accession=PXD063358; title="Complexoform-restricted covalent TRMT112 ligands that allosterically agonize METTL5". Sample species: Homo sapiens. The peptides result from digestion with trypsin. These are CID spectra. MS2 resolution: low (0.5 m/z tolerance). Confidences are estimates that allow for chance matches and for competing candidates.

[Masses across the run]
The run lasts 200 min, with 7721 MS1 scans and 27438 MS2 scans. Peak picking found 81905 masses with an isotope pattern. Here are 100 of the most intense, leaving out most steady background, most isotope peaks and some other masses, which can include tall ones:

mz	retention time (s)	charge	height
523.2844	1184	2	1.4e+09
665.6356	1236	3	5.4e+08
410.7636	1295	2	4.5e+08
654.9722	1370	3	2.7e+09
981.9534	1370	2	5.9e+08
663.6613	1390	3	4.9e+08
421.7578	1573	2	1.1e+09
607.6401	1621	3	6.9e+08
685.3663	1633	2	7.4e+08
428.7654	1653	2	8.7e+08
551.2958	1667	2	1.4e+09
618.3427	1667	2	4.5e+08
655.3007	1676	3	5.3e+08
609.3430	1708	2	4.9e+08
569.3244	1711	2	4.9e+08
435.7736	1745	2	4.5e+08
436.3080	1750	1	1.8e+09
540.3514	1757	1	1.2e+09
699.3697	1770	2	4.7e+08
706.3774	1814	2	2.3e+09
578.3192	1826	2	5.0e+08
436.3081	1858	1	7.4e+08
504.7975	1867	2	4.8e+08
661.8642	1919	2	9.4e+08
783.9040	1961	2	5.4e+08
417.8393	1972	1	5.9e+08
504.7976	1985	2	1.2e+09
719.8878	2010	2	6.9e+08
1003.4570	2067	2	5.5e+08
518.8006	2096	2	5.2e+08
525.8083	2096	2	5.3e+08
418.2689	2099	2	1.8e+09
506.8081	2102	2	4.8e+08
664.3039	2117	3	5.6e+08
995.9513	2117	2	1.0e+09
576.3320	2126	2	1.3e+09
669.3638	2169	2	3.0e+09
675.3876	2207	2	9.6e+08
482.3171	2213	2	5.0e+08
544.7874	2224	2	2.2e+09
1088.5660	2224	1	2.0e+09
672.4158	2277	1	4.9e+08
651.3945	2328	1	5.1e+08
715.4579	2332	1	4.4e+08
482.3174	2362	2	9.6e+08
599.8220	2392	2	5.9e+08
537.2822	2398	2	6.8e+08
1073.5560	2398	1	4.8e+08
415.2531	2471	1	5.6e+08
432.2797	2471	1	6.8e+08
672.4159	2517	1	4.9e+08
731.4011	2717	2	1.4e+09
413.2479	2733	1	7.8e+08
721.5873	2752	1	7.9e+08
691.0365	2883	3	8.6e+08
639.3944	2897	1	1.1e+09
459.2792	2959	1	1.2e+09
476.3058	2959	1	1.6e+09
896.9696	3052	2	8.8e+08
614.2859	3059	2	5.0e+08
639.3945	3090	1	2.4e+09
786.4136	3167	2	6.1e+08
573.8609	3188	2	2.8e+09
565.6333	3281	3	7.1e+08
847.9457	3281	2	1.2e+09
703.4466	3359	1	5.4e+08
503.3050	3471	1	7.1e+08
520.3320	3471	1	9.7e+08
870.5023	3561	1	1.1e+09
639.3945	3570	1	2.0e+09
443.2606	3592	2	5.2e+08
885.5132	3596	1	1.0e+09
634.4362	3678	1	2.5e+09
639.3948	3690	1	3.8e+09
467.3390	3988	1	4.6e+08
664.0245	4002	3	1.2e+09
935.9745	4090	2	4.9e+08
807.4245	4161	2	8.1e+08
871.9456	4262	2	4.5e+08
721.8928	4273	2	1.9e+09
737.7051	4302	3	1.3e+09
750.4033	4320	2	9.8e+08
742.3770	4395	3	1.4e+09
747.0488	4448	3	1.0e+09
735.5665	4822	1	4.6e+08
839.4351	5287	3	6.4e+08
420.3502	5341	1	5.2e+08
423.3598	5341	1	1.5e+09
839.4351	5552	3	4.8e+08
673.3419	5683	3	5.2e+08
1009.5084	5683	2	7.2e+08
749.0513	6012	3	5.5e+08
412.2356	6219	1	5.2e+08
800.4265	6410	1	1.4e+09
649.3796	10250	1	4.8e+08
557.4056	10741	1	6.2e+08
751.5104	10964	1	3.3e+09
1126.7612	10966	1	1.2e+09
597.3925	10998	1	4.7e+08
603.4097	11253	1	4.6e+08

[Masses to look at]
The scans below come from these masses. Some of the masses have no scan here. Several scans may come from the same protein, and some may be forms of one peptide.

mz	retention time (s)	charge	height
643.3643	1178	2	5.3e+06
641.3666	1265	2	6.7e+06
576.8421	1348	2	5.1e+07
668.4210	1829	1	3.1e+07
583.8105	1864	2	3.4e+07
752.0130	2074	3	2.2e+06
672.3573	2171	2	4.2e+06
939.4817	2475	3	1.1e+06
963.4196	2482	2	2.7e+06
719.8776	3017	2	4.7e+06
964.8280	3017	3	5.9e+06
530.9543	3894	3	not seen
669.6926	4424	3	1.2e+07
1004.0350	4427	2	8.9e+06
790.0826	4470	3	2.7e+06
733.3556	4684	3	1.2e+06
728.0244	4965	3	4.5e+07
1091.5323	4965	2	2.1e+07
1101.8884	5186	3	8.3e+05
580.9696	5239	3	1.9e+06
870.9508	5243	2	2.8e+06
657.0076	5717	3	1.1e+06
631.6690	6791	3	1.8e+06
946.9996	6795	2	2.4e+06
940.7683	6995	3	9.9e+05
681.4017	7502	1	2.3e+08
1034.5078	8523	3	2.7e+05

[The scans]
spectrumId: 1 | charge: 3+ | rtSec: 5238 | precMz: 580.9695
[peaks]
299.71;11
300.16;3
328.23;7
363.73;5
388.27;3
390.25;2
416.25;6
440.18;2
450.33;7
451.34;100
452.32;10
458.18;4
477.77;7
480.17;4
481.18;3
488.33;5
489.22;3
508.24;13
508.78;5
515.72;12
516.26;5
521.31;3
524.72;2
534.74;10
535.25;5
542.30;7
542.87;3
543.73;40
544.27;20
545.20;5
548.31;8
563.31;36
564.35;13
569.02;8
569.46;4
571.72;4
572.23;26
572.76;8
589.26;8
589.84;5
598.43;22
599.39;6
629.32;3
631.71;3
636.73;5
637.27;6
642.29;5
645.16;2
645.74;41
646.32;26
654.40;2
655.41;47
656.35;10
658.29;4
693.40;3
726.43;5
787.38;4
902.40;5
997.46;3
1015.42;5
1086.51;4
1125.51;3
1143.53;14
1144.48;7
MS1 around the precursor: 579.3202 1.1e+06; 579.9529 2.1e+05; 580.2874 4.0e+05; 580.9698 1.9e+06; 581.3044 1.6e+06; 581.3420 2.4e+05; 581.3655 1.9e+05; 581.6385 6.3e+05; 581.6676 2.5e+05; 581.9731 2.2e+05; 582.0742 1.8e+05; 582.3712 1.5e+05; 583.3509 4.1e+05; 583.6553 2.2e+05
Proposed peptide: EEAQSLEDLAGFK(+304.21)
Probability correct: 0.99
Ions assigned:
451.34: y1
598.43: y2
299.71: y2++
655.41: y3
726.43: y4
477.77: y6++
542.30: y7++
458.18: b4
658.29: b6
787.38: b7
902.40: b8
1015.42: b9
508.24: b9++
1086.51: b10
543.73: b10++
1143.53: b11
572.23: b11++
645.74: b12++
440.18: b4-H2O
534.74: b10-H2O++
563.31: b11-H2O++
452.32: y1 iso1
599.39: y2 iso1
656.35: y3 iso1
1144.48: b11 iso1

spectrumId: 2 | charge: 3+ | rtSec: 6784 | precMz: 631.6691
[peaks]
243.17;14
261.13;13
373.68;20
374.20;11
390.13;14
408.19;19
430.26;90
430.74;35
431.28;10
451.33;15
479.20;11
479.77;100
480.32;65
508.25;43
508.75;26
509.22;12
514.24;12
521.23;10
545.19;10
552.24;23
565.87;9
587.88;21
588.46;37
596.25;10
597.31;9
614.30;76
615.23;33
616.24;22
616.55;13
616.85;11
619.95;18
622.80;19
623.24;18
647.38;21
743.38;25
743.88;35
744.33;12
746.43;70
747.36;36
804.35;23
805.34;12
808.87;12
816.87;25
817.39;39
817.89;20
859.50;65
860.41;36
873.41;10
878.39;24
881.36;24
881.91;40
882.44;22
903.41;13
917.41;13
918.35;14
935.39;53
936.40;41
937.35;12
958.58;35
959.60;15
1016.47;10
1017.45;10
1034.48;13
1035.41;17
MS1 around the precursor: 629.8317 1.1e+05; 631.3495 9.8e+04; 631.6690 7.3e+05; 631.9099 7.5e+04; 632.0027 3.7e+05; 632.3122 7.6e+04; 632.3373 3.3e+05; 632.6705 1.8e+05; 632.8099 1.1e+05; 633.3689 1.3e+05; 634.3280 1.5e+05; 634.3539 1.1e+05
Proposed peptide: (+304.21)-VNEVIVGNDQLM(+15.99)EI
Probability correct: 0.99
Ions assigned:
261.13: y2
408.19: y3
521.23: y4
878.39: y7
935.39: y8
1034.48: y9
647.38: b3
746.43: b4
859.50: b5
958.58: b6
508.25: b7++
622.80: b9++
743.88: b11++
817.39: b12++
881.91: b13++
243.17: y2-H2O
390.13: y3-H2O
917.41: y8-H2O
918.35: y8-NH3
1016.47: y9-H2O
747.36: b4 iso1
860.41: b5 iso1
936.40: y8 iso1
959.60: b6 iso1

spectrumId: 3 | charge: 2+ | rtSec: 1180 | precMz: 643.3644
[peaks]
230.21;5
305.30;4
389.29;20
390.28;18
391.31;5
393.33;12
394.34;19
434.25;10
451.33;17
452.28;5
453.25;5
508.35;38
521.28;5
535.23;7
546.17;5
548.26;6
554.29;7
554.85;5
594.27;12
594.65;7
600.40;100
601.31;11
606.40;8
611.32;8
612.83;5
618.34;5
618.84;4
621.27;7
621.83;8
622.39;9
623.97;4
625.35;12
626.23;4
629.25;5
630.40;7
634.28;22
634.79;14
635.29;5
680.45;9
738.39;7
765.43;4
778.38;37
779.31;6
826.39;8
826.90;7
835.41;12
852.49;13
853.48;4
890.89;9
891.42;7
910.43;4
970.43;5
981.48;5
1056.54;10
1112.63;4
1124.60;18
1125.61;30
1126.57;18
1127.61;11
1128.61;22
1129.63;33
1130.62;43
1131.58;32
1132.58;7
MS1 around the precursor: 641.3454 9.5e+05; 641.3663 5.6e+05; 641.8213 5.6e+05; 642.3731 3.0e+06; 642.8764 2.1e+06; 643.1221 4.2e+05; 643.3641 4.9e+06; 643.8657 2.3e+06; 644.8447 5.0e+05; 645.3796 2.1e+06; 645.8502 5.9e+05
Proposed peptide: (+304.21)-ETAGDGK(+304.21)
Probability correct: 0.90
Ions assigned:
451.33: y1
508.35: y2
680.45: y4
852.49: y6
434.25: b1
535.23: b2
778.38: b5
835.41: b6
634.28: precursor-H2O++
452.28: y1 iso1
779.31: b5 iso1
853.48: y6 iso1

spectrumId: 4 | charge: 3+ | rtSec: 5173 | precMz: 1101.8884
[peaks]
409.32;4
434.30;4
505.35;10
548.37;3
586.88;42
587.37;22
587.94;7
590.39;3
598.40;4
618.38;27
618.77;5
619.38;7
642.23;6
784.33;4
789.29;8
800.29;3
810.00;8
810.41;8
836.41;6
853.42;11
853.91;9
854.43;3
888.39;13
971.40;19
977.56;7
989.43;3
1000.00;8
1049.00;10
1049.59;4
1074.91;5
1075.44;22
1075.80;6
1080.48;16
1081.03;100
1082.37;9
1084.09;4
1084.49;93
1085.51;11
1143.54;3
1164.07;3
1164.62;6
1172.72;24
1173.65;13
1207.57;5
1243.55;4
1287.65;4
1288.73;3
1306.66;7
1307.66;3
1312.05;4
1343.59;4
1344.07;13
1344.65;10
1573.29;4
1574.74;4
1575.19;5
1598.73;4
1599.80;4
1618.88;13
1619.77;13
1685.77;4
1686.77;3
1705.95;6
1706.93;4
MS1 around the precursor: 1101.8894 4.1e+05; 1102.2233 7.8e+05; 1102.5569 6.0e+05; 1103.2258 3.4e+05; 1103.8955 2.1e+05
Proposed peptide: (+304.21)-EALPM(+15.99)DTEVYESPYADPEEIRPK(+304.21)
Probability correct: 0.99
Ions assigned:
548.37: y2
409.32: y4++
1075.80: y6
1172.72: y7
586.88: y7++
1287.65: y8
1618.88: y11
810.41: y11++
1705.95: y12
853.42: y12++
1049.00: y15++
1164.07: y17++
1344.07: y20++
505.35: b2
618.38: b3
977.56: b6
1207.57: b8
1306.66: b9
1598.73: b11
1685.77: b12
590.39: a3
1173.65: y7 iso1
1307.66: b9 iso1
1599.80: b11 iso1
1619.77: y11 iso1
1686.77: b12 iso1
1706.93: y12 iso1

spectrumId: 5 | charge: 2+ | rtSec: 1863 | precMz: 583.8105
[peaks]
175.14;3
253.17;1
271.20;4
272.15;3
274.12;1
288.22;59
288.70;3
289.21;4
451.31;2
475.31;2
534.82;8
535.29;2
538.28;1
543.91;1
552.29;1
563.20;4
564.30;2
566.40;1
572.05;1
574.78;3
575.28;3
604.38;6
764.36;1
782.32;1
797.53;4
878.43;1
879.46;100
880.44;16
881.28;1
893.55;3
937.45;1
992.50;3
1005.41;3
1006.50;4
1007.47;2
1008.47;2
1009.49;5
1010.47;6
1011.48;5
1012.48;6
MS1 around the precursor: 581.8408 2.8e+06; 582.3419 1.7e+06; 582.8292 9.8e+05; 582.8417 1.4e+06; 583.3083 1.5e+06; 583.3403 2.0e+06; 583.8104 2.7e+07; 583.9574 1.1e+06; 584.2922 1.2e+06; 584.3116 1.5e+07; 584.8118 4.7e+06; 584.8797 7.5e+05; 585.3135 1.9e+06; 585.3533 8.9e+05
Proposed peptide: (+304.21)-GIEC(+57.02)DIR
Probability correct: 0.95
Ions assigned:
175.14: y1
288.22: y2
563.20: y4
475.31: b2
604.38: b3
879.46: b5
992.50: b6
271.20: y2-NH3
574.78: precursor-H2O++
564.30: y4 iso1
880.44: b5 iso1

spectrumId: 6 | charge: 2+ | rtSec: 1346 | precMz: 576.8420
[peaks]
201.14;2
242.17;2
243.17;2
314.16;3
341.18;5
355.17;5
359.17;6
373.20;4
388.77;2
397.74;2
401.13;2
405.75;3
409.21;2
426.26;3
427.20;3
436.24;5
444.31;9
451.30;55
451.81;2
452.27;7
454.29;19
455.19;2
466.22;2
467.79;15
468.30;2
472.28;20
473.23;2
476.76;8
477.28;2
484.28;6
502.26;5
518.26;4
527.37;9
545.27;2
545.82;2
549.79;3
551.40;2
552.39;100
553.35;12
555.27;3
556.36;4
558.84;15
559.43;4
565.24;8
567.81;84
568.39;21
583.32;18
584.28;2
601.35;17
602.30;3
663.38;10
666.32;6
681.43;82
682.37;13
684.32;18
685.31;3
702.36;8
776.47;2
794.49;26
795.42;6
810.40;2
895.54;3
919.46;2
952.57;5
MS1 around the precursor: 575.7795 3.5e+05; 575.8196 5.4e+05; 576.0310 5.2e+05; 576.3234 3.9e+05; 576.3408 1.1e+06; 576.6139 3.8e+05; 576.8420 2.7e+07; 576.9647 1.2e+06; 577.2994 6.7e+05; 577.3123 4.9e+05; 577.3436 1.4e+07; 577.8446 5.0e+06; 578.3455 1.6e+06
Proposed peptide: VTGTLETK(+304.21)
Probability correct: 0.99
Ions assigned:
451.30: y1
552.39: y2
681.43: y3
794.49: y4
895.54: y5
952.57: y6
476.76: y6++
527.37: y7++
201.14: b2
359.17: b4
472.28: b5
601.35: b6
702.36: b7
663.38: y3-H2O
776.47: y4-H2O
467.79: y6-H2O++
341.18: b4-H2O
454.29: b5-H2O
583.32: b6-H2O
684.32: b7-H2O
444.31: a5
567.81: precursor-H2O++
455.19: b5-H2O iso1
473.23: b5 iso1
553.35: y2 iso1
584.28: b6-H2O iso1
602.30: b6 iso1
682.37: y3 iso1
685.31: b7-H2O iso1
795.42: y4 iso1

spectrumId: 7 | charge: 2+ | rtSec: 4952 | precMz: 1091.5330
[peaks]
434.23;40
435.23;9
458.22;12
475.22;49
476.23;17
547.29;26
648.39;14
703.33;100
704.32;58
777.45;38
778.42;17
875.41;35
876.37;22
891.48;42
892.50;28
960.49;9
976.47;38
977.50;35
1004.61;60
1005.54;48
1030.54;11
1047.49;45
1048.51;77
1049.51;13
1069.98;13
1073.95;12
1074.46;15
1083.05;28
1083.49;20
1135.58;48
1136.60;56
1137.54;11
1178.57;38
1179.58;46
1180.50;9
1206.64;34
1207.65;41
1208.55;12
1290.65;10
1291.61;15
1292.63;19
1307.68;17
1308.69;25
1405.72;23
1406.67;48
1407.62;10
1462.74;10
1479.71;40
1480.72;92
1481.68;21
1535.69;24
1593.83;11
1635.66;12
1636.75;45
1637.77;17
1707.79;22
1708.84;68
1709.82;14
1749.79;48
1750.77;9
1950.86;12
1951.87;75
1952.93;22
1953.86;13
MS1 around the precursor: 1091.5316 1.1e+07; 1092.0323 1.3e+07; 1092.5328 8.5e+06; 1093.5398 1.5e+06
Proposed peptide: (+304.21)-EITENLMATGDLDQDGR
Probability correct: 0.99
Ions assigned:
475.22: y4
703.33: y6
875.41: y8
976.47: y9
1047.49: y10
1178.57: y11
1291.61: y12
1405.72: y13
1635.66: y15
434.23: b1
547.29: b2
648.39: b3
777.45: b4
891.48: b5
1004.61: b6
1135.58: b7
1206.64: b8
1307.68: b9
1479.71: b11
1707.79: b13
1950.86: b15
458.22: y4-NH3
1030.54: y10-NH3
1290.65: b9-NH3
1462.74: b11-NH3
1083.49: precursor-NH3++
435.23: b1 iso1
476.23: y4 iso1
704.32: y6 iso1
778.42: b4 iso1
876.37: y8 iso1
892.50: b5 iso1
1005.54: b6 iso1

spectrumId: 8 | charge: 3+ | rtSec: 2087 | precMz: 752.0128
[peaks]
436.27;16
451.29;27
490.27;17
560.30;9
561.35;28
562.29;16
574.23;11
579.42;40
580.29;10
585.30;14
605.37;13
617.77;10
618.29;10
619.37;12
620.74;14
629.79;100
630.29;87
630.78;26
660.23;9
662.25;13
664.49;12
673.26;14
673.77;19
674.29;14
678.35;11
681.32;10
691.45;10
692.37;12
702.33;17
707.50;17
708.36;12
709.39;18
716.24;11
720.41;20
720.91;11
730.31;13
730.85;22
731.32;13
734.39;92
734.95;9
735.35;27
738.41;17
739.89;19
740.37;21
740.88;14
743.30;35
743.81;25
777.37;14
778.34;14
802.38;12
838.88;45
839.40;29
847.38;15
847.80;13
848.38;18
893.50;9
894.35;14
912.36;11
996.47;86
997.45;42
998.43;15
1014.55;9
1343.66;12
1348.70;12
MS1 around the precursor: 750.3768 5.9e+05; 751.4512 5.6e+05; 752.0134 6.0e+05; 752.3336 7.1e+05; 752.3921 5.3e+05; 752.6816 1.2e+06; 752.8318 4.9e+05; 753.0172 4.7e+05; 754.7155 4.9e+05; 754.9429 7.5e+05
Proposed peptide: (+304.21)-MPC(+57.02)ESSPPESADTPTSTR
Probability correct: 0.90
Ions assigned:
561.35: y5
662.25: y6
777.37: y7
848.38: y8
629.79: y12++
673.26: y13++
436.27: b1
996.47: b6
660.23: b9++
847.38: b13++
997.45: b6 iso1

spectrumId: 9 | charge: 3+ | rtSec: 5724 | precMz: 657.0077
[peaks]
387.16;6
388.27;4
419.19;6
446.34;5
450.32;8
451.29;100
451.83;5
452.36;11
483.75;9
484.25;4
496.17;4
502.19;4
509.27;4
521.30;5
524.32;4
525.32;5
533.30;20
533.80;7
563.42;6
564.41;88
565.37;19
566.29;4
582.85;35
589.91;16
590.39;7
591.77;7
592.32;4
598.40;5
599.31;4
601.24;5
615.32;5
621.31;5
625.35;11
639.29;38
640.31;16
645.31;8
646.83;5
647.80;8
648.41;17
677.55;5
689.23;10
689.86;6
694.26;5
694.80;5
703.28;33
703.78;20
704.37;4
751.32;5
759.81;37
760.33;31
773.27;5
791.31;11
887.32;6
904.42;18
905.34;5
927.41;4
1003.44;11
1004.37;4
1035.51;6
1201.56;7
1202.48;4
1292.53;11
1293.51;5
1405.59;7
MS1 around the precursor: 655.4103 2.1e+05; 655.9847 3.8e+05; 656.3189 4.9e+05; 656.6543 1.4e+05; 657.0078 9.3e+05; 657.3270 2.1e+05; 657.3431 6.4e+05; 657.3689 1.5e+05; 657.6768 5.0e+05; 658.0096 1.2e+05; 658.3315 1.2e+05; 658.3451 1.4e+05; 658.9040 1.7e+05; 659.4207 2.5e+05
Proposed peptide: SEETNTEIVEC(+57.02)ILK(+304.21)
Probability correct: 0.99
Ions assigned:
451.29: y1
564.41: y2
677.55: y3
483.75: y5++
589.91: y7++
791.31: b7
904.42: b8
1003.44: b9
502.19: b9++
1292.53: b11
646.83: b11++
1405.59: b12
703.28: b12++
759.81: b13++
773.27: b7-H2O
387.16: b7-H2O++
887.32: b8-NH3
694.26: b12-H2O++
533.30: y6++ or a5
565.37: y2 iso1
905.34: b8 iso1
1004.37: b9 iso1
1293.51: b11 iso1

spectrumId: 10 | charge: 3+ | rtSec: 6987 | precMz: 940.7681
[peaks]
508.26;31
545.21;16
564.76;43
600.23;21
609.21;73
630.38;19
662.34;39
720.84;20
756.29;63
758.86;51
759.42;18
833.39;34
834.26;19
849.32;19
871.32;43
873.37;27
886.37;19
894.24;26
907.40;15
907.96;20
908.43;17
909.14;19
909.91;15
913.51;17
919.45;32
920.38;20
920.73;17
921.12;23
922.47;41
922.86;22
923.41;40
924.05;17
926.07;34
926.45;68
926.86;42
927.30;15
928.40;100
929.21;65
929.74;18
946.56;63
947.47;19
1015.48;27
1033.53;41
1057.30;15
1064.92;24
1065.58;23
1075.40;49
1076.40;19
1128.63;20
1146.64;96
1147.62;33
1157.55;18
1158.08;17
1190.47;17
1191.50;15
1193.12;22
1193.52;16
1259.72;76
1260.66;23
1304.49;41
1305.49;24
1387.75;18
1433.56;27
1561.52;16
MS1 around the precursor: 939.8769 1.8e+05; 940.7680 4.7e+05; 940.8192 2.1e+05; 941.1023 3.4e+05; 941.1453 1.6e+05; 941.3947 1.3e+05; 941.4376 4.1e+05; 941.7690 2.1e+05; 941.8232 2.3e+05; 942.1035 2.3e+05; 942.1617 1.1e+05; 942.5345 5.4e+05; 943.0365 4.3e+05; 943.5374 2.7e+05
Proposed peptide: (+304.21)-EEVGNISILQENDFGDFGM(+15.99)DDR
Probability correct: 0.99
Ions assigned:
609.21: y5
756.29: y6
871.32: y7
928.40: y8
1075.40: y9
1190.47: y10
1304.49: y11
1433.56: y12
1561.52: y13
894.24: y15++
662.34: b3
833.39: b5
946.56: b6
1033.53: b7
1146.64: b8
1259.72: b9
630.38: b9++
1387.75: b10
758.86: b11++
873.37: b13++
1057.30: y9-H2O
545.21: b2-H2O
1015.48: b7-H2O
1128.63: b8-H2O
834.26: b5 iso1
929.21: y8 iso1
947.47: b6 iso1
1076.40: y9 iso1
1147.62: b8 iso1
1191.50: y10 iso1
1260.66: b9 iso1
1305.49: y11 iso1

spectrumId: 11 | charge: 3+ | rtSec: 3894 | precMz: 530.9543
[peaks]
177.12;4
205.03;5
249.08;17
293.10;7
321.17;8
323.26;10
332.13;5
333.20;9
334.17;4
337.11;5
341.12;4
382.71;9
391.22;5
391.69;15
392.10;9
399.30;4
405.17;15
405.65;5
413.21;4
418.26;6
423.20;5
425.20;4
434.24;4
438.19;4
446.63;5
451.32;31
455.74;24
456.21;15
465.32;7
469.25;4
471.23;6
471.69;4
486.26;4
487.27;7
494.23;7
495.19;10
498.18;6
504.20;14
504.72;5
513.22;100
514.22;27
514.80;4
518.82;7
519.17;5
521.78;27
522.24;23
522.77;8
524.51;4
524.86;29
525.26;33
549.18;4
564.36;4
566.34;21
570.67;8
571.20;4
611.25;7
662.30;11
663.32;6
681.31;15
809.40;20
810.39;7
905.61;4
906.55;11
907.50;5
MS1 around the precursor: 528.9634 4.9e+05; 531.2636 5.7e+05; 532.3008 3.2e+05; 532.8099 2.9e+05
Proposed peptide: (+304.21)-DELFTDDK(+304.21)
Probability correct: 0.99
Ions assigned:
451.32: y1
566.34: y2
681.31: y3
341.12: y3++
391.69: y4++
465.32: y5++
521.78: y6++
549.18: b2
662.30: b3
809.40: b4
405.17: b4++
455.74: b5++
513.22: b6++
434.24: y1-NH3
382.71: y4-H2O++
504.20: b6-H2O++
525.26: precursor-H2O+++
810.39: b4 iso1

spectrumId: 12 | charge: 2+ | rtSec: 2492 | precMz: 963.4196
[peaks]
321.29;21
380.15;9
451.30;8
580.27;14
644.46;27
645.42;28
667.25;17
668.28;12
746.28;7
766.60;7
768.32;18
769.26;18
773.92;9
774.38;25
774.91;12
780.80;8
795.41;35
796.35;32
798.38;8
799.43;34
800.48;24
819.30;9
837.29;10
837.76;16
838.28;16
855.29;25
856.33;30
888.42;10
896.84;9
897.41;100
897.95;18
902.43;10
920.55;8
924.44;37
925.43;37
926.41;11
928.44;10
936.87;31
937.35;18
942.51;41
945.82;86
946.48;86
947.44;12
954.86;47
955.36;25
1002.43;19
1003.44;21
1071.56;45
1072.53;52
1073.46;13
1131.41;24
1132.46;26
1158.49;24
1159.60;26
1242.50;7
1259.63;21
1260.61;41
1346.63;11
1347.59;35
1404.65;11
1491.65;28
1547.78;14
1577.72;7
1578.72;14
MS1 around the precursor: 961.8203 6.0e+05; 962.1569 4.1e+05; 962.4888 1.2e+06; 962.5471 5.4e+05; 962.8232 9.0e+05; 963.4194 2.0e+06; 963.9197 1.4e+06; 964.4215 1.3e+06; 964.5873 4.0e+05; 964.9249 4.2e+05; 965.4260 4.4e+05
Proposed peptide: (+304.21)-SC(+57.02)SGVEFSTSGSSNTD
Probability correct: 0.90
Ions assigned:
580.27: y6
667.25: y7
768.32: y8
855.29: y9
1002.43: y10
1131.41: y11
795.41: b5
924.44: b6
1071.56: b7
1158.49: b8
1259.63: b9
1346.63: b10
1577.72: b13
837.29: y9-H2O
838.28: y9-NH3
1242.50: b9-NH3
954.86: precursor-H2O++

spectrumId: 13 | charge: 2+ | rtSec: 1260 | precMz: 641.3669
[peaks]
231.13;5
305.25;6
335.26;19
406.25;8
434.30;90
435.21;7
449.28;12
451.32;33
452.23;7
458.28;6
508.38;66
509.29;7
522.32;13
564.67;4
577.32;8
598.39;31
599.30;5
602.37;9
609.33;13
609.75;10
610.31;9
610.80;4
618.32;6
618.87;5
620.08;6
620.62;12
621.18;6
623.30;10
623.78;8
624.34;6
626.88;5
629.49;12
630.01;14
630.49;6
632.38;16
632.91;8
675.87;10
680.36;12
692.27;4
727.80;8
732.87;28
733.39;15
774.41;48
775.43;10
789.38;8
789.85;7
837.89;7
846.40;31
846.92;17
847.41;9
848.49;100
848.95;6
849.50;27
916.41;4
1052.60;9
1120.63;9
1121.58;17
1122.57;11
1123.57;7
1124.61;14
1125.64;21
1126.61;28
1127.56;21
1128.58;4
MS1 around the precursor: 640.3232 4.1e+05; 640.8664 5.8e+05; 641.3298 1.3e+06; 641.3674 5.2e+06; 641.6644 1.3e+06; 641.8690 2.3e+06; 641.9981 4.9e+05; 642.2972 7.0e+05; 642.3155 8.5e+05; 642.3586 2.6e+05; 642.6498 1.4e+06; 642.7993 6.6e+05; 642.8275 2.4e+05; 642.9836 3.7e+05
Proposed peptide: (+304.21)-EPAGDGK(+304.21)
Probability correct: 0.95
Ions assigned:
451.32: y1
508.38: y2
623.30: y3
680.36: y4
848.49: y6
434.30: b1
602.37: b3
774.41: b5
733.39: y5-H2O
406.25: a1
632.38: precursor-H2O++
435.21: b1 iso1
452.23: y1 iso1
509.29: y2 iso1
775.43: b5 iso1

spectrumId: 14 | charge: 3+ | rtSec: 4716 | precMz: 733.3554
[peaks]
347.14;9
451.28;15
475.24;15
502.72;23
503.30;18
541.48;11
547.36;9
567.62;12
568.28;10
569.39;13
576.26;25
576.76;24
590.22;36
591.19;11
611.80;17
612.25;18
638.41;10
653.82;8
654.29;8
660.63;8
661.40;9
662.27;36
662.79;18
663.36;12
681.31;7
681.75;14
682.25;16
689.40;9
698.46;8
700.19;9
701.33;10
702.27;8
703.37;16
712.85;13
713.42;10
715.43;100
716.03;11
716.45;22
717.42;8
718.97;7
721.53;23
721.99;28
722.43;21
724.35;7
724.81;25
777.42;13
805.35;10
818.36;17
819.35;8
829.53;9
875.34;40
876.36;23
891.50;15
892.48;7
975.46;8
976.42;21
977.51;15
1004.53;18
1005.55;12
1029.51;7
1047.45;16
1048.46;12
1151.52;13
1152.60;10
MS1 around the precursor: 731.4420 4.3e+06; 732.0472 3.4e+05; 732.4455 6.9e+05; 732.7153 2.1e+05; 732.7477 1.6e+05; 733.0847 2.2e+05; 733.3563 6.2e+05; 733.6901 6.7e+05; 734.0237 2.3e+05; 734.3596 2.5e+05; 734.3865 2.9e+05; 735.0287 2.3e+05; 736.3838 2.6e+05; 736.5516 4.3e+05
Compared with scan 7, the neutral mass is about 15.99 Da heavier. The peaks in common include scan 7's b4, b5, b6, y4, y6, y8, y9 and y10. Moved by the same mass: that scan's b7 to 1151.52.
Proposed peptide: (+304.21)-EITENLM(+15.99)ATGDLDQDGR
Probability correct: 0.99
Ions assigned:
347.14: y3
475.24: y4
590.22: y5
703.37: y6
818.36: y7
875.34: y8
976.42: y9
1047.45: y10
654.29: y12++
547.36: b2
777.42: b4
891.50: b5
1004.53: b6
1151.52: b7
611.80: b8++
662.27: b9++
805.35: b12++
1029.51: y10-H2O
591.19: y5 iso1
819.35: y7 iso1
876.36: y8 iso1
892.48: b5 iso1
977.51: y9 iso1
1005.55: b6 iso1
1048.46: y10 iso1
1152.60: b7 iso1

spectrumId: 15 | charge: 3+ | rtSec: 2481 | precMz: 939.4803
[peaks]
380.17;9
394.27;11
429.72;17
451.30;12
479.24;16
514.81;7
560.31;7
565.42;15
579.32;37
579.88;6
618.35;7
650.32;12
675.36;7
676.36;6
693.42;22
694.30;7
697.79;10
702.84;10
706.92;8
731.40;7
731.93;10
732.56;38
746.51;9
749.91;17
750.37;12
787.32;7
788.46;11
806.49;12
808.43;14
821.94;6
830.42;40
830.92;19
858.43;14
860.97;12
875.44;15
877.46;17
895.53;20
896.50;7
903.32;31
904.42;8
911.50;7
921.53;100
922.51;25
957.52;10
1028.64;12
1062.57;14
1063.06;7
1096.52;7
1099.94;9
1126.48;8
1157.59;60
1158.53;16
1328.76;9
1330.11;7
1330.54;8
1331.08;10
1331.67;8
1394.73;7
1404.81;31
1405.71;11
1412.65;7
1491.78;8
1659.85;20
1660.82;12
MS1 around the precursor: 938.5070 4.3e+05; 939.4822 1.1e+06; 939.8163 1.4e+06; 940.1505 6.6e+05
Proposed peptide: (+304.21)-SGGSGHAVAEPASPEQELDQNK(+304.21)
Probability correct: 0.99
Ions assigned:
451.30: y1
565.42: y2
693.42: y3
808.43: y4
921.53: y5
1404.81: y9
702.84: y9++
1659.85: y12
830.42: y12++
650.32: b5
787.32: b6
394.27: b6++
858.43: b7
429.72: b7++
957.52: b8
479.24: b8++
1028.64: b9
514.81: b9++
1157.59: b10
579.32: b10++
1412.65: b13
706.92: b13++
1062.57: b19++
1126.48: b20++
675.36: y3-H2O
1394.73: b13-H2O
697.79: b13-H2O++
746.51: y10++ or b14-H2O++
694.30: y3 iso1
922.51: y5 iso1
1158.53: b10 iso1
1405.71: y9 iso1
1660.82: y12 iso1

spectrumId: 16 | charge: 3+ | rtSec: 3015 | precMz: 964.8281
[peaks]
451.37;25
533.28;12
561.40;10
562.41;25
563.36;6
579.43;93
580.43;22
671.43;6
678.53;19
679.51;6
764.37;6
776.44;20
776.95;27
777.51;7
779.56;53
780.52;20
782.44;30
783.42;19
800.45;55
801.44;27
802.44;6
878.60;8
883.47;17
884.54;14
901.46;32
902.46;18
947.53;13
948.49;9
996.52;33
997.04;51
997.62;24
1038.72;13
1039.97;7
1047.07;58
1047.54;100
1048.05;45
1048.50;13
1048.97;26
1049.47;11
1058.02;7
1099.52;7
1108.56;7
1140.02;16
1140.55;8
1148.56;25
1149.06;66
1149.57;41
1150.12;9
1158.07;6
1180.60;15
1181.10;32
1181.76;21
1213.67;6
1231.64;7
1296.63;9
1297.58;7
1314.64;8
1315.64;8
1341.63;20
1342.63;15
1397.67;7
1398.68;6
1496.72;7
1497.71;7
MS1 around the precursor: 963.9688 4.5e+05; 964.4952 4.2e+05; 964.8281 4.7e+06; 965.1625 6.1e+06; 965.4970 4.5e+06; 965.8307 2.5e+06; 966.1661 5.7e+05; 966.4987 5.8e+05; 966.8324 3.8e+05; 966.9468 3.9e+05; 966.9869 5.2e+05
Proposed peptide: DSTQTPAVTPQSQPATTDSTVTVQK(+304.21)
Probability correct: 0.99
Ions assigned:
451.37: y1
579.43: y2
678.53: y3
779.56: y4
878.60: y5
1181.76: y8
776.44: y12++
996.52: y16++
1047.54: y17++
1181.10: y20++
533.28: b5
800.45: b8
901.46: b9
1213.67: b12
1341.63: b13
671.43: b13++
561.40: y2-H2O
562.41: y2-NH3
782.44: b8-H2O
883.47: b9-H2O
1148.56: b23-H2O++
563.36: y2-NH3 iso1
580.43: y2 iso1
679.51: y3 iso1
780.52: y4 iso1
801.44: b8 iso1
902.46: b9 iso1
1342.63: b13 iso1

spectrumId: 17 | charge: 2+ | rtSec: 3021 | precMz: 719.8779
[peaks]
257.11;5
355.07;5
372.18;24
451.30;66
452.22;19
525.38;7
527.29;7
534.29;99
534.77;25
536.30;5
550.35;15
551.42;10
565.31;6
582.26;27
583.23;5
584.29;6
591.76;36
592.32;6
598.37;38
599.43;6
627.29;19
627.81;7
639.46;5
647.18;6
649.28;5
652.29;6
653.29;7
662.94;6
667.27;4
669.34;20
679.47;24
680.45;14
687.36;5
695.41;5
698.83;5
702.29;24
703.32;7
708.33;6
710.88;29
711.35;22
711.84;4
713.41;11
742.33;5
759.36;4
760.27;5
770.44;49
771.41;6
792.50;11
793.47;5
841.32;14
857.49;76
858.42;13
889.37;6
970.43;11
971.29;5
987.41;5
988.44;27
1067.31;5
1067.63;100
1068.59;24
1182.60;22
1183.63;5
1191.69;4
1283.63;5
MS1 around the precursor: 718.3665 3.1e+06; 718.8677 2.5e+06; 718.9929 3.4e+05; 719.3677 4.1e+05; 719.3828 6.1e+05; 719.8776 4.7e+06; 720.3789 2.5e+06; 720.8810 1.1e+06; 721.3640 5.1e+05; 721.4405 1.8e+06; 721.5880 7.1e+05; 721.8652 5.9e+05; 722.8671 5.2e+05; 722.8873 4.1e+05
Proposed peptide: NAADPISGDFK(+304.21)
Probability correct: 0.99
Ions assigned:
451.30: y1
598.37: y2
713.41: y3
770.44: y4
857.49: y5
1067.63: y7
534.29: y7++
1182.60: y8
591.76: y8++
627.29: y9++
662.94: y10++
257.11: b3
372.18: b4
582.26: b6
669.34: b7
841.32: b9
988.44: b10
695.41: y3-H2O
355.07: b4-NH3
565.31: b6-NH3
652.29: b7-NH3
708.33: b8-H2O
970.43: b10-H2O or y6
710.88: precursor-H2O++
452.22: y1 iso1
583.23: b6 iso1
599.43: y2 iso1
771.41: y4 iso1
858.42: y5 iso1
1068.59: y7 iso1
1183.63: y8 iso1

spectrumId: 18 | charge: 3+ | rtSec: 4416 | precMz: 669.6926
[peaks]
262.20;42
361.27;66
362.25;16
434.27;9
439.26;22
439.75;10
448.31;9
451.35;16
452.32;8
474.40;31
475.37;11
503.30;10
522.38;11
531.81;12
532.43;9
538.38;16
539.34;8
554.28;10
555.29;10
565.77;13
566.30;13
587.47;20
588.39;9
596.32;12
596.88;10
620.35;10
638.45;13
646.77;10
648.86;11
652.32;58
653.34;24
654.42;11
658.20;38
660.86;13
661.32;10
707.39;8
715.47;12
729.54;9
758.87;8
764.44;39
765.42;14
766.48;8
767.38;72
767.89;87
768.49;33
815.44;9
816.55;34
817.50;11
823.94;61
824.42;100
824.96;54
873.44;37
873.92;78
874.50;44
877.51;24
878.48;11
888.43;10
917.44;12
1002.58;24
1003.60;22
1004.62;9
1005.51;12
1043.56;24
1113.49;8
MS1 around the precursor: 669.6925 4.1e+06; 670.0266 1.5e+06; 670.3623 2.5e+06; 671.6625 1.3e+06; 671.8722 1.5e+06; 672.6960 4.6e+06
Proposed peptide: (+304.21)-ESADGLQGETQLLVSR
Probability correct: 0.99
Ions assigned:
262.20: y2
361.27: y3
474.40: y4
587.47: y5
715.47: y6
816.55: y7
1002.58: y9
565.77: y10++
434.27: b1
707.39: b4
764.44: b5
877.51: b6
1005.51: b7
531.81: b8++
596.32: b9++
646.77: b10++
767.38: b12++
824.42: b13++
873.92: b14++
503.30: b2-H2O or b7++
362.25: y3 iso1
475.37: y4 iso1
588.39: y5 iso1
765.42: b5 iso1
817.50: y7 iso1
878.48: b6 iso1

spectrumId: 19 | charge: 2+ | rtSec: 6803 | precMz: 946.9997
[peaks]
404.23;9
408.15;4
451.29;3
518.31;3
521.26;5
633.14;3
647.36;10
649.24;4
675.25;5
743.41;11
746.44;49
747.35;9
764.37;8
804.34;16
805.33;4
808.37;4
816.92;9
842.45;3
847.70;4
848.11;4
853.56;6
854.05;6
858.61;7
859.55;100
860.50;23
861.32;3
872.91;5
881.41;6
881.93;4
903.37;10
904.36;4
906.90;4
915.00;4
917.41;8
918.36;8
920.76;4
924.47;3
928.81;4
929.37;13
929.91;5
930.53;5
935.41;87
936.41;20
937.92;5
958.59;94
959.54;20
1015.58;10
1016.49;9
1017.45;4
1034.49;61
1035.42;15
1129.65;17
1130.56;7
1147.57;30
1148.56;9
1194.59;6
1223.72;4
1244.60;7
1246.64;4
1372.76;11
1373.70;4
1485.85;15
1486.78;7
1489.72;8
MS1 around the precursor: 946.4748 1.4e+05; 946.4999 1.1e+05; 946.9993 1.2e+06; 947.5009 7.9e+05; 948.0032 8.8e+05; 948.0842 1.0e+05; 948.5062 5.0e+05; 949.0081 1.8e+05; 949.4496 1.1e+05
The same neutral mass as scan 2, in a different charge state and at about the same time. Recurring here: scan 2's b3, b4, b5, b6, y3, y4, y8 and y9.
Proposed peptide: (+304.21)-VNEVIVGNDQLM(+15.99)EI
Probability correct: 0.99
Ions assigned:
408.15: y3
521.26: y4
649.24: y5
764.37: y6
935.41: y8
1034.49: y9
1147.57: y10
1246.64: y11
1489.72: y13
404.23: b1
518.31: b2
647.36: b3
746.44: b4
859.55: b5
958.59: b6
1015.58: b7
1129.65: b8
1244.60: b9
1372.76: b10
1485.85: b11
917.41: y8-H2O
842.45: b5-NH3
860.50: b5 iso1
936.41: y8 iso1
959.54: b6 iso1
1035.42: y9 iso1
1148.56: y10 iso1
1373.70: b10 iso1
1486.78: b11 iso1

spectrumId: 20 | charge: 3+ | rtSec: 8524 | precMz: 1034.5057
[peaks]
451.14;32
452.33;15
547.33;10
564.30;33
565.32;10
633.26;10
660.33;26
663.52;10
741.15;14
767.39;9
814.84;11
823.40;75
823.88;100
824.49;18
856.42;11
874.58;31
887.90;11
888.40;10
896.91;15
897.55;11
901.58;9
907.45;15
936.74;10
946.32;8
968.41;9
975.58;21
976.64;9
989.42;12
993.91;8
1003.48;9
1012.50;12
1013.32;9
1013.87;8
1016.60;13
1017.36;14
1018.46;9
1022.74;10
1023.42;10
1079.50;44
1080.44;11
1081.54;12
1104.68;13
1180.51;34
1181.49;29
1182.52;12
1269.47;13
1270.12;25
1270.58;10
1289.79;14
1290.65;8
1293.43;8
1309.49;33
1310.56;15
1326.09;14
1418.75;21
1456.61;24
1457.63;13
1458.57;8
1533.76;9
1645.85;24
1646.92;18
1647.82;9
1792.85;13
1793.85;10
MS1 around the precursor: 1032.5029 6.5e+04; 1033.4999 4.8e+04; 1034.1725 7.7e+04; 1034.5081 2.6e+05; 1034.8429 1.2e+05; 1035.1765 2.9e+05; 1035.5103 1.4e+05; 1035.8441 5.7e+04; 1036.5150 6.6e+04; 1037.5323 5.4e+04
Proposed peptide: (+304.21)-ELLTLTQGEENLFETGDDEVIEM(+15.99)R
Probability correct: 0.99
Ions assigned:
451.14: y3
564.30: y4
907.45: y7
1079.50: y9
1180.51: y10
1309.49: y11
1456.61: y12
547.33: b2
660.33: b3
874.58: b5
975.58: b6
1289.79: b9
1418.75: b10
1645.85: b12
823.88: b12++
1792.85: b13
896.91: b13++
1012.50: b15++
1270.12: b20++
565.32: y4 iso1
976.64: b6 iso1
1080.44: y9 iso1
1181.49: y10 iso1
1290.65: b9 iso1
1310.56: y11 iso1
1457.63: y12 iso1
1646.92: b12 iso1
1793.85: b13 iso1

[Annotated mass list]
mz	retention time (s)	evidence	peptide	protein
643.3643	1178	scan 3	(+304.21)-ETAGDGK(+304.21)	MKI67
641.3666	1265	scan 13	(+304.21)-EPAGDGK(+304.21)	MKI67
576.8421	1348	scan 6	VTGTLETK(+304.21)	VDAC2
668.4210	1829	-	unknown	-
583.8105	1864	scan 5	(+304.21)-GIEC(+57.02)DIR	MKI67
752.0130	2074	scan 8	(+304.21)-MPC(+57.02)ESSPPESADTPTSTR	MKI67
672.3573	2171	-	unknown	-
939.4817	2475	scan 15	(+304.21)-SGGSGHAVAEPASPEQELDQNK(+304.21)	MKI67
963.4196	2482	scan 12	(+304.21)-SC(+57.02)SGVEFSTSGSSNTD	VDAC2
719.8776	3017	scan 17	NAADPISGDFK(+304.21)	MKI67
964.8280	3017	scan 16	DSTQTPAVTPQSQPATTDSTVTVQK(+304.21)	CPT2
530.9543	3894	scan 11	(+304.21)-DELFTDDK(+304.21)	CPT2
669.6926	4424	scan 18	(+304.21)-ESADGLQGETQLLVSR	MKI67
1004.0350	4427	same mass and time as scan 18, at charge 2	(+304.21)-ESADGLQGETQLLVSR	MKI67
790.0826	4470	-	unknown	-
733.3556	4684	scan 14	(+304.21)-EITENLM(+15.99)ATGDLDQDGR	LCP1
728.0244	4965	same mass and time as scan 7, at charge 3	(+304.21)-EITENLMATGDLDQDGR	LCP1
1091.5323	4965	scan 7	(+304.21)-EITENLMATGDLDQDGR	LCP1
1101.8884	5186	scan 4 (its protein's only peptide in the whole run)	(+304.21)-EALPM(+15.99)DTEVYESPYADPEEIRPK(+304.21)	SYK (rests on one peptide)
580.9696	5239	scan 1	EEAQSLEDLAGFK(+304.21)	MKI67
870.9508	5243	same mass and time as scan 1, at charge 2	EEAQSLEDLAGFK(+304.21)	MKI67
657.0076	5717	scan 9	SEETNTEIVEC(+57.02)ILK(+304.21)	MKI67
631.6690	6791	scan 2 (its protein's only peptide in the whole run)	(+304.21)-VNEVIVGNDQLM(+15.99)EI	EIF2B3 (rests on one peptide)
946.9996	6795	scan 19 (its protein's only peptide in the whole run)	(+304.21)-VNEVIVGNDQLM(+15.99)EI	EIF2B3 (rests on one peptide)
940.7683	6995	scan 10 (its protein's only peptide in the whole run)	(+304.21)-EEVGNISILQENDFGDFGM(+15.99)DDR	RAD21 (rests on one peptide)
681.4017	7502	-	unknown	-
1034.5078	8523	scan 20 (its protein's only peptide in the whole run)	(+304.21)-ELLTLTQGEENLFETGDDEVIEM(+15.99)R	N4BP1 (rests on one peptide)

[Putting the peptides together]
- Scans 1, 3, 5, 8, 9, 13, 15, 17 and 18: 9 peptides of Proliferation marker protein Ki-67 (MKI67, P46013). These scans cover residues 32-38, 194-204, 275-290, 296-317, 893-906, 1057-1063, 1094-1106, 1371-1388 and 2031-2037 of its 3256 residues.
- Scans 6 and 12: 2 peptides of Non-selective voltage-gated ion channel VDAC2 (VDAC2, P45880). These scans cover residues 46-61 and 65-72 of its 294 residues.
- Scans 11 and 16: 2 peptides of Carnitine O-palmitoyltransferase 2, mitochondrial (CPT2, P23786). These scans cover residues 232-239 and 390-414 of its 658 residues.